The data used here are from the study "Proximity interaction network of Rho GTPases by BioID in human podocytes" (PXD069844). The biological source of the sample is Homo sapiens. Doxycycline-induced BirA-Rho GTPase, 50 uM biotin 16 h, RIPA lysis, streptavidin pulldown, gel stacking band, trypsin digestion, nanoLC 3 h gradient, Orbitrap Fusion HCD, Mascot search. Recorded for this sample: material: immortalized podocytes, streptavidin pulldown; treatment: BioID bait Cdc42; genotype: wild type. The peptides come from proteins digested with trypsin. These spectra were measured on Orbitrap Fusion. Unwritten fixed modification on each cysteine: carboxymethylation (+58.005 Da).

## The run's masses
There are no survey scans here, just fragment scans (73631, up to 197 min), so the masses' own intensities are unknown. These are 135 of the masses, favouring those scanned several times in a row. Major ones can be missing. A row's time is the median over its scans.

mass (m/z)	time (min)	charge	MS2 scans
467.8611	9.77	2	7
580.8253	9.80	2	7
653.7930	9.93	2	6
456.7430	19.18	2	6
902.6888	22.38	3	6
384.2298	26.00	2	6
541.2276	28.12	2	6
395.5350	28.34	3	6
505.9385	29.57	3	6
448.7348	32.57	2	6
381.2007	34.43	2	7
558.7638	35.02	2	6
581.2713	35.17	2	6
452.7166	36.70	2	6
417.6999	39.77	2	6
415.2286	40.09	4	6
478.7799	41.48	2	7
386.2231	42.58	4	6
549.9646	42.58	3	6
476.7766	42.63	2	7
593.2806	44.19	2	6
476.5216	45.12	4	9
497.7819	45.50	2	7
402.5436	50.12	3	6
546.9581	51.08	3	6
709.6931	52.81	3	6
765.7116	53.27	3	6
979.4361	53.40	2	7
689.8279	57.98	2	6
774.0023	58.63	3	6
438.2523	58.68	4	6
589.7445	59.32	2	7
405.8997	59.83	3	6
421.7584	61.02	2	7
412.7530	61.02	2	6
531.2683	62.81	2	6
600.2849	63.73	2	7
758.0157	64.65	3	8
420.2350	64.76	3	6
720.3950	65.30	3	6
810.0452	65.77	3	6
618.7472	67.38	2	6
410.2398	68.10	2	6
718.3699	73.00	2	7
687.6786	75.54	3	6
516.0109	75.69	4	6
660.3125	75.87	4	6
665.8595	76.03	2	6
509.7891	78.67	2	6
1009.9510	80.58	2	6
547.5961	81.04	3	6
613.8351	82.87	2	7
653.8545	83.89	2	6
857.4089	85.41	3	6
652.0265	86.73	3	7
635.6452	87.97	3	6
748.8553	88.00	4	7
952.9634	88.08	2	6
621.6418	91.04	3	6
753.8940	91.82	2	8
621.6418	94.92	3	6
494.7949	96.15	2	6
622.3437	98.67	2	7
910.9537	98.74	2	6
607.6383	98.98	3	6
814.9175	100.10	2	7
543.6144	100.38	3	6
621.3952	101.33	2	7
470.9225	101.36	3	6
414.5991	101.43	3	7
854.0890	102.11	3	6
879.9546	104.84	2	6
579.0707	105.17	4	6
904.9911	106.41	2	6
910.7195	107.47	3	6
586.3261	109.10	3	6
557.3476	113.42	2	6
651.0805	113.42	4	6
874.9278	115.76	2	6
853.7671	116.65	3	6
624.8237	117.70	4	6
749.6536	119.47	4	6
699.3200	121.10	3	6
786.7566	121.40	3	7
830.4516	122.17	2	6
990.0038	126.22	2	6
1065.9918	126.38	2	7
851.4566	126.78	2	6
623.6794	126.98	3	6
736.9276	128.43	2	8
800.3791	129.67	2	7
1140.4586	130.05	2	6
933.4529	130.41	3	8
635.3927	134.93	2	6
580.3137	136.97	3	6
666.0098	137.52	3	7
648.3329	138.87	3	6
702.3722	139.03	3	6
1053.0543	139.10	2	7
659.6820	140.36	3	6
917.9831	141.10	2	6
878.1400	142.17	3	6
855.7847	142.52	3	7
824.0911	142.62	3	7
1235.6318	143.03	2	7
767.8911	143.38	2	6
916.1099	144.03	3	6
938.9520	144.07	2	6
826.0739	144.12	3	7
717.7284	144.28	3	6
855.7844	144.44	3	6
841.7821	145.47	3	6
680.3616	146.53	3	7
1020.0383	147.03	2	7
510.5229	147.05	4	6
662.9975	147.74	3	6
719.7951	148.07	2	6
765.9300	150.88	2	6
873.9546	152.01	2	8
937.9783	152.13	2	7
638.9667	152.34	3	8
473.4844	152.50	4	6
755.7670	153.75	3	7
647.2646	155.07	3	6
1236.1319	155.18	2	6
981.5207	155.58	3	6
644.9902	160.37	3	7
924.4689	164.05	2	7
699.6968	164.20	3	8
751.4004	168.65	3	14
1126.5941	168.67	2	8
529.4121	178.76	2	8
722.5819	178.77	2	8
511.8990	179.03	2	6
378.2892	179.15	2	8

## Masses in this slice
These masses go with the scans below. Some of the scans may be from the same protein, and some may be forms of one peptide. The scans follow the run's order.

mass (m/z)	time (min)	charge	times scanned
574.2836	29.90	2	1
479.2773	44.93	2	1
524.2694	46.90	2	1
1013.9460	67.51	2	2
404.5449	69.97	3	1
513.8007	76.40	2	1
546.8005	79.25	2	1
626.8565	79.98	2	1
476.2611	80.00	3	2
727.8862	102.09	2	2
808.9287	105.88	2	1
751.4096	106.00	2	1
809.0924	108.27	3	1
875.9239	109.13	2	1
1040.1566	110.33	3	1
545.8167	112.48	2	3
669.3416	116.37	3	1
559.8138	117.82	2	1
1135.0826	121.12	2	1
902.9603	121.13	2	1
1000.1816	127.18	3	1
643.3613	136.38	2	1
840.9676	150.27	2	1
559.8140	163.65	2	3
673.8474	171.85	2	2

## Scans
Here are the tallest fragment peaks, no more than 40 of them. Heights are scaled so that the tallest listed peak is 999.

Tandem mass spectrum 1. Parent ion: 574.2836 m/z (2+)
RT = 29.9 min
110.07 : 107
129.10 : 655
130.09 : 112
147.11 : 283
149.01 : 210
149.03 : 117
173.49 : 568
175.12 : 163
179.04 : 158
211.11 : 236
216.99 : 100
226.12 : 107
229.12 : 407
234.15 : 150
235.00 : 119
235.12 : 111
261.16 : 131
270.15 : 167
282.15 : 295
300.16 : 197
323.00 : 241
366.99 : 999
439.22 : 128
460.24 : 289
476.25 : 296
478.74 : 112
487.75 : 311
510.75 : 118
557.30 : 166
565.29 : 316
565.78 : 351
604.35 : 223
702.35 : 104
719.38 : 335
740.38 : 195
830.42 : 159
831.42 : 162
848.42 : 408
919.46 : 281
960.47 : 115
Matches: {"(fo)-VTAEDKGTGNK": 0.85, "none of these": 0.15}
From: Endoplasmic reticulum chaperone BiP (HSPA5, P11021)
Fragment ions: 129.10 [y1-H2O+], 130.09 [y1-NH3+], 147.11 [y1+], 211.11 [b2-H2O+], 229.12 [b2+], 261.16 [y2+], 282.15 [b3-H2O+], 300.16 [b3+], 460.24 [y9++], 476.25 [y5+], 510.75 [y10++], 565.29 [prec-H2O++], 565.78 [prec-NH3++], 604.35 [y6+], 702.35 [y7-NH3+], 719.38 [y7+], 830.42 [y8-H2O+], 831.42 [y8-H2O+ isotope], 848.42 [y8+], 919.46 [y9+]

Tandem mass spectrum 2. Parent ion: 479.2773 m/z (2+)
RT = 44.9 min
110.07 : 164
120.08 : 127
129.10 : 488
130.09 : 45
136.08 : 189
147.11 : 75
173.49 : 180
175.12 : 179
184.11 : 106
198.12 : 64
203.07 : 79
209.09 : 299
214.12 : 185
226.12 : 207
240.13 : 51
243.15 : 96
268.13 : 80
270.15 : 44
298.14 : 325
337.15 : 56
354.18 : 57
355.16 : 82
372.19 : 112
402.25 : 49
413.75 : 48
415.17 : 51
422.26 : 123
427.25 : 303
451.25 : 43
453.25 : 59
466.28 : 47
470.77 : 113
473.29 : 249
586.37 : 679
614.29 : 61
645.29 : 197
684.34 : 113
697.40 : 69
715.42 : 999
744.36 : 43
Matches: {"NKELANIR": 0.99}
From: AP-2 complex subunit alpha-1 (AP2A1, O95782) (or a close relative)
Fragment ions: 175.12 [y1+], 226.12 [b2-NH3+], 243.15 [b2+], 270.15 [b5-NH3++], 354.18 [b3-H2O+], 355.16 [b3-NH3+], 372.19 [b3+], 402.25 [y3+], 413.75 [y7-NH3++], 422.26 [y7++], 470.77 [prec-NH3++], 473.29 [y4+], 586.37 [y5+], 697.40 [y6-H2O+], 715.42 [y6+]

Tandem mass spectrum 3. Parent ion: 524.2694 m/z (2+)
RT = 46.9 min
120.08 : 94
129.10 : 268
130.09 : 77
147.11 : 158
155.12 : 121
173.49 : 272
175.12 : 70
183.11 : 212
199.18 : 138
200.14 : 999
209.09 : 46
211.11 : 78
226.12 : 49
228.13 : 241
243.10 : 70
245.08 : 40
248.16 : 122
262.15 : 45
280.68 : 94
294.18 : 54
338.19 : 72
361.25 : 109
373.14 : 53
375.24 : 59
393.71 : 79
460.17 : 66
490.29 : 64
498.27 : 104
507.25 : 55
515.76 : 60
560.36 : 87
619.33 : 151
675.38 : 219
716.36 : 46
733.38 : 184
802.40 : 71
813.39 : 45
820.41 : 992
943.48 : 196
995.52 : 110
Matches: {"NLSNEELTK": 0.99}
From: F-BAR domain only protein 2 (FCHO2, Q0JRZ9)
Fragment ions: 129.10 [y1-H2O+], 130.09 [y1-NH3+], 147.11 [y1+], 200.14 [a2+], 211.11 [b2-NH3+], 228.13 [b2+], 248.16 [y2+], 361.25 [y3+], 373.14 [NEE internal], 460.17 [SNEE internal], 490.29 [y4+], 515.76 [prec-NH3++], 619.33 [y5+], 716.36 [y6-NH3+], 733.38 [y6+], 802.40 [y7-H2O+], 820.41 [y7+]

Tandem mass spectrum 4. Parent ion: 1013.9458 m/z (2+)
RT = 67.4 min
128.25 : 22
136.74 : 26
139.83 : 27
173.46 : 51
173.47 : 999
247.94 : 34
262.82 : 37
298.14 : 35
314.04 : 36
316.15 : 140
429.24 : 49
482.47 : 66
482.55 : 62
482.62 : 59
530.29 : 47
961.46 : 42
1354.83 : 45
Matches: {"DVTVREGDDIEM(ox)PCAFR": 0.60, "none of these": 0.40}
From: V-set and transmembrane domain-containing protein 2B (VSTM2B, A6NLU5), if the peptide is right
Fragment ions: 298.14 [b3-H2O+], 316.15 [b3+]

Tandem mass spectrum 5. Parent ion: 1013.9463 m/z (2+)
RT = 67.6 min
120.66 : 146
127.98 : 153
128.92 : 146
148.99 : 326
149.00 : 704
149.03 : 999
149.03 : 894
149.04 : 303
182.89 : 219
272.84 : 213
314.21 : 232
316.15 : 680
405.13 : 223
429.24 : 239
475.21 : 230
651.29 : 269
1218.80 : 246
Matches: {"DVTVREGDDIEM(ox)PCAFR": 0.60, "none of these": 0.40}
From: V-set and transmembrane domain-containing protein 2B (VSTM2B, A6NLU5), if the peptide is right
Fragment ions: 316.15 [b3+], 651.29 [y5+]

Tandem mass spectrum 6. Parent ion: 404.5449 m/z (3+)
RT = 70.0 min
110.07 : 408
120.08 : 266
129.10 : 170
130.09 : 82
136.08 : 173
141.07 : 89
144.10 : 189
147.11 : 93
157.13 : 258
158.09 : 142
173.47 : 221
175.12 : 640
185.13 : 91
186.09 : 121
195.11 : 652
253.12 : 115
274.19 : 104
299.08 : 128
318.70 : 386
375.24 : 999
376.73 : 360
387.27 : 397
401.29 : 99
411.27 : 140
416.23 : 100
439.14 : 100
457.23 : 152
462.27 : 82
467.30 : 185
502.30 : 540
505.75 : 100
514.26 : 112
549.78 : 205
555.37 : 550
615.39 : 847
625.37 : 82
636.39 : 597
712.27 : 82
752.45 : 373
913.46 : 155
Matches: {"LANCHLDLVR": 0.99}
From: F-BAR domain only protein 2 (FCHO2, Q0JRZ9)
Fragment ions: 110.07 [imm. H], 157.13 [a2+], 158.09 [y1-NH3+], 175.12 [y1+], 185.13 [b2+], 186.09 [AN internal], 274.19 [y2+], 299.08 [CH internal], 376.73 [y6++], 387.27 [y3+], 457.23 [y7++], 502.30 [y4+], 505.75 [y8-NH3++], 514.26 [y8++], 549.78 [y9++], 615.39 [y5+], 752.45 [y6+], 913.46 [y7+]

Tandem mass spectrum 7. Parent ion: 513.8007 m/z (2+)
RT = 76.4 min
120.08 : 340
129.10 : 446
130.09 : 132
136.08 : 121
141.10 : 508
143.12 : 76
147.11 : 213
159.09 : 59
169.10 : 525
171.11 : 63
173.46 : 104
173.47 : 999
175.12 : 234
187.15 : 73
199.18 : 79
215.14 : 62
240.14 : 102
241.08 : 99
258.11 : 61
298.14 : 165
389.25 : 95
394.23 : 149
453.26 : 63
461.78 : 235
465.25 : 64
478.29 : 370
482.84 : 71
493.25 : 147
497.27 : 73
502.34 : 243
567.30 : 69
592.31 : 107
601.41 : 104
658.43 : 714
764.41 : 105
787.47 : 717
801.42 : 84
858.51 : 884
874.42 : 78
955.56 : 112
Matches: {"APAEGVLTLR": 0.99}
From: Epidermal growth factor receptor kinase substrate 8-like protein 2 (EPS8L2, Q9H6S3)
Fragment ions: 141.10 [a2+], 169.10 [b2+], 175.12 [y1+], 187.15 [LT-CO internal], 215.14 [LT internal], 240.14 [b3+], 258.11 [AEG internal], 298.14 [PAE internal], 389.25 [y3+], 478.29 [y9++], 502.34 [y4+], 601.41 [y5+], 658.43 [y6+], 787.47 [y7+], 858.51 [y8+], 955.56 [y9+]

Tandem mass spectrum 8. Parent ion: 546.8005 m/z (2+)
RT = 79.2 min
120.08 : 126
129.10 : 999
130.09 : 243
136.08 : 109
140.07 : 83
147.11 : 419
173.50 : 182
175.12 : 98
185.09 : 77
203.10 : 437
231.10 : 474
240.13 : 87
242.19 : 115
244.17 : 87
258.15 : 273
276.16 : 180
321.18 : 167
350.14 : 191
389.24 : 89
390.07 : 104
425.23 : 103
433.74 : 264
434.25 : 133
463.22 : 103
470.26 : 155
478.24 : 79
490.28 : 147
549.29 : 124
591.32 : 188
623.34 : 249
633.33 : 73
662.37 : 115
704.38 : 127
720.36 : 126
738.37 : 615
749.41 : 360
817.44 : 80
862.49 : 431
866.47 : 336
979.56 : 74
Matches: {"(ac)-ALKDYALEK": 0.99}
From: DNA replication licensing factor MCM7 (MCM7, P33993)
Fragment ions: 129.10 [y1-H2O+], 130.09 [y1-NH3+], 136.08 [imm. Y], 147.11 [y1+], 242.19 [LK internal], 258.15 [y2-H2O+], 276.16 [y2+], 350.14 [DYA internal], 389.24 [y3+], 425.23 [y7-NH3++], 433.74 [y7++], 463.22 [DYAL internal], 470.26 [b4+], 490.28 [y8++], 623.34 [y5+], 633.33 [b5+], 720.36 [y6-H2O+], 738.37 [y6+], 817.44 [b7+], 866.47 [y7+], 979.56 [y8+]

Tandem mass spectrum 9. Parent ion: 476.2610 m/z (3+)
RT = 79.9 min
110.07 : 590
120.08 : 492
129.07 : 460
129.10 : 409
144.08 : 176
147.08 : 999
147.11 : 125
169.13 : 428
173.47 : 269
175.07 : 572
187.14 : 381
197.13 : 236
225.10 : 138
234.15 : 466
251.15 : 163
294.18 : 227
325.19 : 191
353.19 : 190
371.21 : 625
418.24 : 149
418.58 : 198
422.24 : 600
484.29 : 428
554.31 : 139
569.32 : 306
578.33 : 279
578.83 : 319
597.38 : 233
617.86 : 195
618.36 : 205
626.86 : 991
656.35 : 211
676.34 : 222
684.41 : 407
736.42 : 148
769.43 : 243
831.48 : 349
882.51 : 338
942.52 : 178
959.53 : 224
Matches: {"SSPPVQFSLLHSK": 0.99}
From: AP-2 complex subunit alpha-1 (AP2A1, O95782)
Fragment ions: 110.07 [imm. H], 120.08 [imm. F], 129.10 [y1-H2O+], 147.08 [a2+], 147.11 [y1+], 169.13 [PV-CO internal], 175.07 [b2+], 197.13 [PV internal], 225.10 [HS internal], 234.15 [y2+], 251.15 [LH internal], 294.18 [PPV internal], 325.19 [PVQ internal], 353.19 [y3-H2O+], 371.21 [y3+], 418.24 [y11+++], 418.58 [y11+++ isotope], 422.24 [PPVQ internal], 484.29 [y4+], 578.33 [y10++], 578.83 [y10++ isotope], 597.38 [y5+], 617.86 [y11-H2O++], 618.36 [y11-H2O++ isotope], 626.86 [y11++], 656.35 [PPVQFS internal], 684.41 [y6+], 831.48 [y7+], 942.52 [y8-NH3+], 959.53 [y8+]

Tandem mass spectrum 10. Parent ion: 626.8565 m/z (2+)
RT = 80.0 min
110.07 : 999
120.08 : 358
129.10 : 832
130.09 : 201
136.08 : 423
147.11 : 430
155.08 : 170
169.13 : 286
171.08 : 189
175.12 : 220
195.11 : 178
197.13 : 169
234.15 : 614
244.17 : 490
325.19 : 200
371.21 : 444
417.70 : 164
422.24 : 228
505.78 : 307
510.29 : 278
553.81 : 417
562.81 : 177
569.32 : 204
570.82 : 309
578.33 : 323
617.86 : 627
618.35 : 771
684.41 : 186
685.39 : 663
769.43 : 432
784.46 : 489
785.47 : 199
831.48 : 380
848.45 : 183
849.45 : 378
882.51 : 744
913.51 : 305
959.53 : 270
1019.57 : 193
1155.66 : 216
Compared with scan 9, this peptide measures about 174.06 Da lighter. The peaks in common include that scan's y1+, y2+, y3+, y6+, y7+, y8+ and y10++.
Matches: {"PPVQFSLLHSK": 0.99}
From: AP-2 complex subunit alpha-1 (AP2A1, O95782)
Fragment ions: 110.07 [imm. H], 120.08 [imm. F], 129.10 [y1-H2O+], 130.09 [y1-NH3+], 147.11 [y1+], 169.13 [PV-CO internal], 195.11 [b2+], 197.13 [PV internal], 234.15 [y2+], 325.19 [PVQ internal], 371.21 [y3+], 422.24 [b4+], 510.29 [b9++], 553.81 [b10++], 569.32 [y10-H2O++], 578.33 [y10++], 617.86 [prec-H2O++], 618.35 [prec-NH3++], 684.41 [y6+], 769.43 [b7+], 831.48 [y7+], 882.51 [b8+], 959.53 [y8+], 1019.57 [b9+], 1155.66 [y10+]

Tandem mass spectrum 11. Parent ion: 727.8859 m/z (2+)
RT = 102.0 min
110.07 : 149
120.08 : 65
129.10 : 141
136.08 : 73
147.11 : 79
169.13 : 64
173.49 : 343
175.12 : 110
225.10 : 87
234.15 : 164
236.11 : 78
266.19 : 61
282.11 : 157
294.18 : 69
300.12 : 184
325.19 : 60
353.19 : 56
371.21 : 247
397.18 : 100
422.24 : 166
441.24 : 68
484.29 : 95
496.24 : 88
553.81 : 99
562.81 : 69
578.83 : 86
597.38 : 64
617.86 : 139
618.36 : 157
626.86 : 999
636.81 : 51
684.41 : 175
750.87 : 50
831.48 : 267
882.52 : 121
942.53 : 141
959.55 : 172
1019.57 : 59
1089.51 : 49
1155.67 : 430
Against scan 9, this peptide measures about 28.00 Da heavier. Recurring here: that scan's y2+, y3+, y4+, y5+, y6+, y7+, y8+ and y11++.
Matches: {"(fo)-SSPPVQFSLLHSK": 0.80, "none of these": 0.20}
From: AP-2 complex subunit alpha-1 (AP2A1, O95782), if the peptide is right
Fragment ions: 110.07 [imm. H], 120.08 [imm. F], 129.10 [y1-H2O+], 147.11 [y1+], 225.10 [HS internal], 234.15 [y2+], 282.11 [b3-H2O+], 294.18 [PPV internal], 300.12 [b3+], 325.19 [PVQ internal], 353.19 [y3-H2O+], 371.21 [y3+], 397.18 [b4+], 422.24 [PPVQ internal], 484.29 [y4+], 496.24 [b5+], 597.38 [y5+], 617.86 [y11-H2O++], 618.36 [y11-H2O++ isotope], 626.86 [y11++], 684.41 [y6+], 831.48 [y7+], 942.53 [y8-NH3+], 959.55 [y8+], 1155.67 [y10+]

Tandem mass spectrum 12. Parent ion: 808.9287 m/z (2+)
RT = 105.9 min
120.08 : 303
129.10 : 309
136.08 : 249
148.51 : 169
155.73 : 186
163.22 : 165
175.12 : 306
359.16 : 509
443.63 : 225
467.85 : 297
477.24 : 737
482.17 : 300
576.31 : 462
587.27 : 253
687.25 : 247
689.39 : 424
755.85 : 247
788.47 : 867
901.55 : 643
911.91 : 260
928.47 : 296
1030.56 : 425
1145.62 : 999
Matches: {"(fo)-KSDIDEIVLVGGSTR": 0.50, "KS(fo)DIDEIVLVGGSTR": 0.40, "none of these": 0.10}
Too few site-determining ions to place the modification firmly.
From: Endoplasmic reticulum chaperone BiP (HSPA5, P11021)
Fragment ions (first sequence): 129.10 [a1+], 175.12 [y1+], 359.16 [b3+], 477.24 [y5+], 576.31 [y6+], 587.27 [b5+], 689.39 [y7+], 788.47 [y8+], 901.55 [y9+], 928.47 [b8+], 1145.62 [y11+]

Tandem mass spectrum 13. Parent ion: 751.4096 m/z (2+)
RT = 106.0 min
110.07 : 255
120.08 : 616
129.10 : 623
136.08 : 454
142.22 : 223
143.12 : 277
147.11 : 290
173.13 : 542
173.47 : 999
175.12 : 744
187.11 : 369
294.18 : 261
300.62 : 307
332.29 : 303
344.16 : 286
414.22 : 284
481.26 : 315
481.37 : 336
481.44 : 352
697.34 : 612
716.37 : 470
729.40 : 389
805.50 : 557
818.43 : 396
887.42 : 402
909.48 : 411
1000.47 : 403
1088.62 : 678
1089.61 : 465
Matches: {"(fo)-TQRPADVIFATVR": 0.35, "none of these": 0.65}
From: DNA replication licensing factor MCM7 (MCM7, P33993), if the peptide is right
Fragment ions: 120.08 [imm. F], 175.12 [y1+], 414.22 [b3+], 697.34 [b6+], 805.50 [y7+], 909.48 [b8+], 1088.62 [y10+]

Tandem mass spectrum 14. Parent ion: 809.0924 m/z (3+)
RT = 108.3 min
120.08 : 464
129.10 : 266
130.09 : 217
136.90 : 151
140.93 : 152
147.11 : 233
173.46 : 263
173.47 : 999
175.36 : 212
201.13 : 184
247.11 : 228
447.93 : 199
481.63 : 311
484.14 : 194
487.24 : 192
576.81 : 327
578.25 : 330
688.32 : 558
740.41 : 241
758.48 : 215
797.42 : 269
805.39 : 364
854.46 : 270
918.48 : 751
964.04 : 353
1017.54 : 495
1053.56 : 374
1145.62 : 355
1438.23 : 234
Matches: {"RVAAQVDGGAQVQQVLNIECLR": 0.90}
From: AP-2 complex subunit alpha-1 (AP2A1, O95782)
Fragment ions: 120.08 [b2-NH3++], 576.81 [b12++], 578.25 [y4+], 740.41 [b7+], 797.42 [b8+], 805.39 [y6+], 854.46 [b9+], 918.48 [y7+], 1017.54 [y8+], 1053.56 [b11+], 1145.62 [y9+]

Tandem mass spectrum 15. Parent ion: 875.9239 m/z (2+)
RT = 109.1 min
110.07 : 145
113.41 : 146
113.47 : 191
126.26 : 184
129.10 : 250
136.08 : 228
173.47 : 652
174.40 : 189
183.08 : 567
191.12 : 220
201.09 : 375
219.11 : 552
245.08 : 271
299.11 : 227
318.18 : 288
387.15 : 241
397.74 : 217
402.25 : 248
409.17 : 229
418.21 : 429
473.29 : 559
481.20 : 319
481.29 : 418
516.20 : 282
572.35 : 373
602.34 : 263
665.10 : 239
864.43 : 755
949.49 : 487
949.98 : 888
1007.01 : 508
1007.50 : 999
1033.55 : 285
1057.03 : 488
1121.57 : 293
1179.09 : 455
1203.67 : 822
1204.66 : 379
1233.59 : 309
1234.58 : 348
Matches: {"FAVAESDCNLAVALNR": 0.90}
From: RNA polymerase II-associated protein 3 (RPAP3, Q9H6T3)
Fragment ions: 191.12 [a2+], 219.11 [b2+], 318.18 [b3+], 402.25 [y3+], 473.29 [y4+], 572.35 [y5+], 1233.59 [y11+]

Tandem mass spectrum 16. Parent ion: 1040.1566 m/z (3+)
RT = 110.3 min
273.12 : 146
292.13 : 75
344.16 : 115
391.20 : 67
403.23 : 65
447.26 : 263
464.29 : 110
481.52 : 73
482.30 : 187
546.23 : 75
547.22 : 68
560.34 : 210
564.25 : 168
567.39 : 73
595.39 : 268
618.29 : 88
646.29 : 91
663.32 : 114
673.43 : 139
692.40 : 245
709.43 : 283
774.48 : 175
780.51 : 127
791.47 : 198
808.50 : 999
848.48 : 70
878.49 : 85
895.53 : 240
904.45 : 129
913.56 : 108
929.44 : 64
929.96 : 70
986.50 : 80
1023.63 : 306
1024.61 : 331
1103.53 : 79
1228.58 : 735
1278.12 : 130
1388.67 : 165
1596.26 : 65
Matches: {"SGQAGYVPCNILGEARPEDAGAPFEQAGQK": 0.90}
From: Epidermal growth factor receptor kinase substrate 8-like protein 2 (EPS8L2, Q9H6S3)
Fragment ions: 273.12 [b3+], 292.13 [AGY internal], 344.16 [b4+], 403.23 [y4+], 546.23 [b6-H2O+], 547.22 [b6-NH3+], 564.25 [b6+], 646.29 [b7-NH3+], 663.32 [b7+], 904.45 [y8+], 929.44 [y18++], 1103.53 [y11+], 1228.58 [y23++], 1278.12 [y24++]

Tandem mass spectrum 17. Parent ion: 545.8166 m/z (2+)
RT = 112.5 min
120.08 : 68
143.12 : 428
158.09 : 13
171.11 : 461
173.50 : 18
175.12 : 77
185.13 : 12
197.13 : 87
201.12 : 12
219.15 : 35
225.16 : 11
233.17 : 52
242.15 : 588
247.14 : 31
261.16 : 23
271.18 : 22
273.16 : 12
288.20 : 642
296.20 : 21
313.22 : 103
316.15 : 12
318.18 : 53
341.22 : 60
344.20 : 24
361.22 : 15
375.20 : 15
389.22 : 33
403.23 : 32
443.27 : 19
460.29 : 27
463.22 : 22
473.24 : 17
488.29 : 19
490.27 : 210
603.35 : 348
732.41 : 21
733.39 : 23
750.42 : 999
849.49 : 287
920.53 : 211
Matches: {"GLAVFISDIR": 0.99}
From: AP-2 complex subunit alpha-1 (AP2A1, O95782) (or a close relative)
Fragment ions: 120.08 [imm. F], 143.12 [a2+], 158.09 [y1-NH3+], 171.11 [b2+], 175.12 [y1+], 185.13 [LA internal], 201.12 [IS internal], 219.15 [VF-CO internal], 233.17 [FI-CO internal], 242.15 [b3+], 247.14 [VF internal], 261.16 [FI internal], 271.18 [y2-NH3+], 288.20 [y2+], 313.22 [a4+], 316.15 [ISD internal], 318.18 [AVF internal], 341.22 [b4+], 403.23 [y3+], 460.29 [a5+], 463.22 [FISD internal], 473.24 [y4-NH3+], 488.29 [b5+], 490.27 [y4+], 603.35 [y5+], 732.41 [y6-H2O+], 733.39 [y6-NH3+], 750.42 [y6+], 849.49 [y7+], 920.53 [y8+]

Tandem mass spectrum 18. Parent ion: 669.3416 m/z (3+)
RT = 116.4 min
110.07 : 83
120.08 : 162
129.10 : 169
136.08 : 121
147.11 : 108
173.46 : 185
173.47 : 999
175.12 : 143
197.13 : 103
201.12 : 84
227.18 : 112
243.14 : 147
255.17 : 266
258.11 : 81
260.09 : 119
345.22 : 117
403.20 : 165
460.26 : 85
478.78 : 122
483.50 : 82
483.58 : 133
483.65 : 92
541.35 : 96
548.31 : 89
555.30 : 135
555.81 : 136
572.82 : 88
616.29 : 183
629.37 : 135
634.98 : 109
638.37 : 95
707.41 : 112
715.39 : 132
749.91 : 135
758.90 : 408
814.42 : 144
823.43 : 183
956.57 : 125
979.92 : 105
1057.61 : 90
Matches: unassigned

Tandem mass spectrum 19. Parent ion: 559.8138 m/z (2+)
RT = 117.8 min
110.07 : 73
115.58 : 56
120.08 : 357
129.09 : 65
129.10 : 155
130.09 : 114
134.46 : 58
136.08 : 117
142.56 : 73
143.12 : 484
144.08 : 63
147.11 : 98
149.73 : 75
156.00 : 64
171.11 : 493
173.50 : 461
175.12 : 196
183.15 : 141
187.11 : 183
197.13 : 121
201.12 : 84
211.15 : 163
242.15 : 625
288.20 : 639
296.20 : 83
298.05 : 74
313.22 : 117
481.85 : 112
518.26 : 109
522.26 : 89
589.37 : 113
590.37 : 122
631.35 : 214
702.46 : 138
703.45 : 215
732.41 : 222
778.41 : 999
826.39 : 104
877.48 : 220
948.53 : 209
Compared with scan 17, the neutral mass is about 27.99 Da heavier. The peaks in common include that scan's b2+, b3+, y1+ and y2+. Shifted by that mass: scan 17's y4+ to 518.26, y5+ to 631.35, y6+ to 778.41, y7+ to 877.48, y8+ to 948.53.
Matches: {"GLAVFIS(fo)DIR": 0.90}
From: AP-2 complex subunit alpha-1 (AP2A1, O95782) (or a close relative)
Fragment ions: 120.08 [imm. F], 143.12 [a2+], 171.11 [b2+], 175.12 [y1+], 242.15 [b3+], 288.20 [y2+], 518.26 [y4+], 631.35 [y5+], 778.41 [y6+], 877.48 [y7+], 948.53 [y8+]

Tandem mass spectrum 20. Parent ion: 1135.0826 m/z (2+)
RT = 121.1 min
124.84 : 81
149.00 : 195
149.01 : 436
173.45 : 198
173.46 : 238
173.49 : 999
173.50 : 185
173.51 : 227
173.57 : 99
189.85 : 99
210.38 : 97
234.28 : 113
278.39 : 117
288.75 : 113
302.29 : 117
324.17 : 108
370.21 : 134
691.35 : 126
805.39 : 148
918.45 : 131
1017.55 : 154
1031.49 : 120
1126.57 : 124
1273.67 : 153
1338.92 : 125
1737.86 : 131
Matches: {"VAAQVDGGAQVQQVLNIECLR": 0.90}
From: AP-2 complex subunit alpha-1 (AP2A1, O95782)
Fragment ions: 370.21 [b4+], 691.35 [y5+], 805.39 [y6+], 1017.55 [y8+], 1126.57 [prec-NH3++], 1273.67 [y10+]

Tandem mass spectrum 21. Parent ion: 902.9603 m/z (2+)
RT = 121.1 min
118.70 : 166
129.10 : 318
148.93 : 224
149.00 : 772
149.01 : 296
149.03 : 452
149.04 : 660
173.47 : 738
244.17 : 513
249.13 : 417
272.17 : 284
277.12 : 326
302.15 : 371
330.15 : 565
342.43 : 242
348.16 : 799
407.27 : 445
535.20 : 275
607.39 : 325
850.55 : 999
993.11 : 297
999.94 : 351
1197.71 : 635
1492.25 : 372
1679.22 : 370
Matches: {"EFAVCPSYPPIVTVPK": 0.90}
From: Myotubularin-related protein 9 (MTMR9, Q96QG7)
Fragment ions: 129.10 [y1-H2O+], 244.17 [y2+], 249.13 [a2+], 277.12 [b2+], 330.15 [b3-H2O+], 348.16 [b3+], 407.27 [PPIV internal], 607.39 [PPIVTV internal], 850.55 [y8+], 1197.71 [y11+]

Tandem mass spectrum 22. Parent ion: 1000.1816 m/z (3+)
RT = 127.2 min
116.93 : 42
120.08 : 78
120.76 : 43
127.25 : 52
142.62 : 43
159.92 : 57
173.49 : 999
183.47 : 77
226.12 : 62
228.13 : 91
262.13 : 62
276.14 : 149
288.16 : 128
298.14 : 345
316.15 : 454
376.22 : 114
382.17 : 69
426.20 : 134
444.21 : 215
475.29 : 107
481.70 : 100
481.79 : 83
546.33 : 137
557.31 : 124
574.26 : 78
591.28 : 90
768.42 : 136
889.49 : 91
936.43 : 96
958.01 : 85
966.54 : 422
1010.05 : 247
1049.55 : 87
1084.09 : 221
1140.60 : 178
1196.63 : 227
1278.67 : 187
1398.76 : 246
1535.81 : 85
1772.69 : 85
Matches: {"(fo)-TSVQFQNFSPTVVHPGDLQTQLAVQTK": 0.30, "TS(fo)VQFQNFSPTVVHPGDLQTQLAVQTK": 0.05, "none of these": 0.65}
Too few site-determining ions to place the modification firmly.
From: AP-2 complex subunit alpha-1 (AP2A1, O95782), if the peptide is right
Fragment ions (first sequence): 120.08 [imm. F], 228.13 [VQ internal], 276.14 [QF internal], 288.16 [a3+], 298.14 [b3-H2O+], 316.15 [b3+], 376.22 [y3+], 426.20 [b4-H2O+], 444.21 [b4+], 475.29 [y4+], 546.33 [y5+], 574.26 [b5-NH3+], 591.28 [b5+], 768.42 [y14++], 958.01 [y18-NH3++], 966.54 [y18++], 1010.05 [y19++], 1140.60 [y21++], 1398.76 [y13+], 1535.81 [y14+]

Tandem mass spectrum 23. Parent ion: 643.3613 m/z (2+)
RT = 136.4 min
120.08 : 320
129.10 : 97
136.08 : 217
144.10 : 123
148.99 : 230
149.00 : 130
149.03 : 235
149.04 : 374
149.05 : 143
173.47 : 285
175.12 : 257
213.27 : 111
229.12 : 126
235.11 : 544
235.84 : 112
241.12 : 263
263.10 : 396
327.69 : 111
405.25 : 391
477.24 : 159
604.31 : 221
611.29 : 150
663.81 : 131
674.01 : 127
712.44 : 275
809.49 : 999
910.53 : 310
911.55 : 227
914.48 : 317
Matches: {"DFLTPPLLS(fo)VR": 0.85, "none of these": 0.15}
From: AP-2 complex subunit alpha-1 (AP2A1, O95782)
Fragment ions: 120.08 [imm. F], 175.12 [y1+], 229.12 [LS(fo) internal], 235.11 [a2+], 263.10 [b2+], 405.25 [y7++], 477.24 [b4+], 712.44 [y6+], 809.49 [y7+], 910.53 [y8+]

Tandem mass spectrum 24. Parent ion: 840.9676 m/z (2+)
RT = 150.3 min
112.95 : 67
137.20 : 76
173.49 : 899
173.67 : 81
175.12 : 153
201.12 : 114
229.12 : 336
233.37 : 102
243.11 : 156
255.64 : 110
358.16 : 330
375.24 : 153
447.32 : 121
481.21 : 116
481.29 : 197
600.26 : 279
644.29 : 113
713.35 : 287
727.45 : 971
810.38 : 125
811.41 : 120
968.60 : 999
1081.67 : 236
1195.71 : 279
Matches: {"(fo)-SLEQNIQLPAALLSR": 0.75, "S(fo)LEQNIQLPAALLSR": 0.10, "none of these": 0.15}
Too few site-determining ions to place the modification firmly.
From: DNA replication licensing factor MCM7 (MCM7, P33993)
Fragment ions (first sequence): 175.12 [y1+], 201.12 [a2+], 229.12 [b2+], 243.11 [QN internal], 358.16 [b3+], 375.24 [y3+], 600.26 [b5+], 713.35 [b6+], 727.45 [y7+], 968.60 [y9+], 1081.67 [y10+], 1195.71 [y11+]

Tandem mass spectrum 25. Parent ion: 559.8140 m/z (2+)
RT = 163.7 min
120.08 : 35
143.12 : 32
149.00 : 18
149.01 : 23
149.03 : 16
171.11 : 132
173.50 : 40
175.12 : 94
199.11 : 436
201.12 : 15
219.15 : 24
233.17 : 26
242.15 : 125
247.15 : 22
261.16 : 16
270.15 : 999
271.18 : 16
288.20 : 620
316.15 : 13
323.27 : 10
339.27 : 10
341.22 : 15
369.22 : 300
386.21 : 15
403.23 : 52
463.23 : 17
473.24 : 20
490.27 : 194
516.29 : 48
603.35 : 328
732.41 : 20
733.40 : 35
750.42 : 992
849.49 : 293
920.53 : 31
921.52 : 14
Compared with scan 17, this peptide measures about 27.99 Da heavier. The peaks in common include scan 17's y1+, y2+, y3+, y4+, y5+, y6+, y7+ and y8+. Moved by the same mass: that scan's b2+ to 199.11, b3+ to 270.15, b4+ to 369.22, b5+ to 516.29.
Matches: {"(fo)-GLAVFISDIR": 0.90}
From: AP-2 complex subunit alpha-1 (AP2A1, O95782) (or a close relative)
Fragment ions: 120.08 [imm. F], 171.11 [a2+], 175.12 [y1+], 199.11 [b2+], 201.12 [IS internal], 219.15 [VF-CO internal], 233.17 [FI-CO internal], 242.15 [a3+], 247.15 [VF internal], 261.16 [FI internal], 270.15 [b3+], 271.18 [y2-NH3+], 288.20 [y2+], 316.15 [ISD internal], 341.22 [a4+], 369.22 [b4+], 386.21 [y3-NH3+], 403.23 [y3+], 463.23 [FISD internal], 473.24 [y4-NH3+], 490.27 [y4+], 516.29 [b5+], 603.35 [y5+], 732.41 [y6-H2O+], 733.40 [y6-NH3+], 750.42 [y6+], 849.49 [y7+], 920.53 [y8+]

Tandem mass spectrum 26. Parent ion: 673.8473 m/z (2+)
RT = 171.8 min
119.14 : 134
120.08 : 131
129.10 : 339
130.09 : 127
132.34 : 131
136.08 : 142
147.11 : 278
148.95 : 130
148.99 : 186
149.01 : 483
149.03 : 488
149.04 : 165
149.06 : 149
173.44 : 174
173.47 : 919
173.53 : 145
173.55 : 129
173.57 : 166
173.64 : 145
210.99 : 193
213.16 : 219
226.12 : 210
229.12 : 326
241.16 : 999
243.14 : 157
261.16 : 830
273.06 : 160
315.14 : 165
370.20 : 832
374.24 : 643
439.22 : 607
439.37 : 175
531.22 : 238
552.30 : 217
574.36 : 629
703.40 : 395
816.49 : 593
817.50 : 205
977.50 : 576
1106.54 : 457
Matches: {"(fo)-LVECLETVLNK": 0.85, "none of these": 0.15}
From: AP-2 complex subunit alpha-1 (AP2A1, O95782)
Fragment ions: 129.10 [y1-H2O+], 130.09 [y1-NH3+], 147.11 [y1+], 213.16 [a2+], 229.12 [VE internal], 241.16 [b2+], 243.14 [LE internal], 261.16 [y2+], 370.20 [b3+], 374.24 [y3+], 531.22 [b4+], 574.36 [y5+], 703.40 [y6+], 816.49 [y7+], 977.50 [y8+], 1106.54 [y9+]

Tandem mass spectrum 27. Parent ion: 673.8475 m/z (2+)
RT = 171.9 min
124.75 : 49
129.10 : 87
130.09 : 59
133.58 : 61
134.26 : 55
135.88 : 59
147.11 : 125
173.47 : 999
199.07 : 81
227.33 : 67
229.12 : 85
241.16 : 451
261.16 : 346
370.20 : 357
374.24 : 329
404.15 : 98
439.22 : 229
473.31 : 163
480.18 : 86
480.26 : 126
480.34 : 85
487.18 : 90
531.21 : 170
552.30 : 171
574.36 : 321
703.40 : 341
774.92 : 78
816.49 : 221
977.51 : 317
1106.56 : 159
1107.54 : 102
Same precursor as scan 26 and at about the same time. Recurring here: scan 26's y1+, y2+, y3+, y5+, y6+, y7+, y8+ and y9+.
Matches: {"(fo)-LVECLETVLNK": 0.90}
From: AP-2 complex subunit alpha-1 (AP2A1, O95782)
Fragment ions: 129.10 [y1-H2O+], 130.09 [y1-NH3+], 147.11 [y1+], 229.12 [VE internal], 241.16 [b2+], 261.16 [y2+], 370.20 [b3+], 374.24 [y3+], 404.15 [ECL internal], 473.31 [y4+], 531.21 [b4+], 574.36 [y5+], 703.40 [y6+], 816.49 [y7+], 977.51 [y8+], 1106.56 [y9+]

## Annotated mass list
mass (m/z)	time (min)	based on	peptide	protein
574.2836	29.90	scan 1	(fo)-VTAEDKGTGNK	HSPA5
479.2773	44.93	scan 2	NKELANIR	AP2A1 (or a close relative)
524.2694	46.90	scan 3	NLSNEELTK	FCHO2
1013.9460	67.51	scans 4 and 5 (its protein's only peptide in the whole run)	DVTVREGDDIEM(ox)PCAFR (uncertain)	VSTM2B, if the peptide is right (rests on one peptide)
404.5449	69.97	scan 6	LANCHLDLVR	FCHO2
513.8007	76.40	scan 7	APAEGVLTLR	EPS8L2
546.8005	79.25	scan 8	(ac)-ALKDYALEK	MCM7
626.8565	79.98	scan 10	PPVQFSLLHSK	AP2A1
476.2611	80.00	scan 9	SSPPVQFSLLHSK	AP2A1
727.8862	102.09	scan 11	(fo)-SSPPVQFSLLHSK (uncertain)	AP2A1, if the peptide is right
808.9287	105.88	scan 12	(fo)-KSDIDEIVLVGGSTR (site uncertain)	HSPA5
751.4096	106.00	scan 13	(fo)-TQRPADVIFATVR (only a guess)	MCM7, if the peptide is right
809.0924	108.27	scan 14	RVAAQVDGGAQVQQVLNIECLR	AP2A1
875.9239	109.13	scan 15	FAVAESDCNLAVALNR	RPAP3
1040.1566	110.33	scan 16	SGQAGYVPCNILGEARPEDAGAPFEQAGQK	EPS8L2
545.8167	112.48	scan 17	GLAVFISDIR	AP2A1 (or a close relative)
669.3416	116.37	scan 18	unlabelled	-
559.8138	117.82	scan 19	GLAVFIS(fo)DIR	AP2A1 (or a close relative)
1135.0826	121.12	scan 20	VAAQVDGGAQVQQVLNIECLR	AP2A1
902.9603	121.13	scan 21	EFAVCPSYPPIVTVPK	MTMR9
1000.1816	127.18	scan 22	(fo)-TSVQFQNFSPTVVHPGDLQTQLAVQTK (only a guess)	AP2A1, if the peptide is right
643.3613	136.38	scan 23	DFLTPPLLS(fo)VR	AP2A1
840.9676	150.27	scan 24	(fo)-SLEQNIQLPAALLSR (site uncertain)	MCM7
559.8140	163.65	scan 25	(fo)-GLAVFISDIR	AP2A1 (or a close relative)
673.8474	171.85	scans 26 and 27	(fo)-LVECLETVLNK	AP2A1

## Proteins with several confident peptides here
- Scans 1 and 12: 2 peptides of Endoplasmic reticulum chaperone BiP (HSPA5, P11021). These scans cover residues 353-367 and 511-521 of its 654 residues.
- Scans 2, 9, 10, 14, 17, 19, 20, 23, 25, 26 and 27: 8 peptides of AP-2 complex subunit alpha-1 (AP2A1, O95782). These scans cover residues 12-21, 34-41, 280-290, 517-529 and 811-843 of its 977 residues. 2 of the peptides could also come from a close relative. Scans 11 and 22 may belong here too.
- Scans 3 and 6: 2 peptides of F-BAR domain only protein 2 (FCHO2, Q0JRZ9). These scans cover residues 83-92 and 401-409 of its 810 residues.
- Scans 7 and 16: 2 peptides of Epidermal growth factor receptor kinase substrate 8-like protein 2 (EPS8L2, Q9H6S3). These scans cover residues 296-305 and 535-564 of its 715 residues.
- Scans 8 and 24: 2 peptides of DNA replication licensing factor MCM7 (MCM7, P33993). These scans cover residues 2-10 and 500-514 of its 719 residues. Scan 13 may belong here too.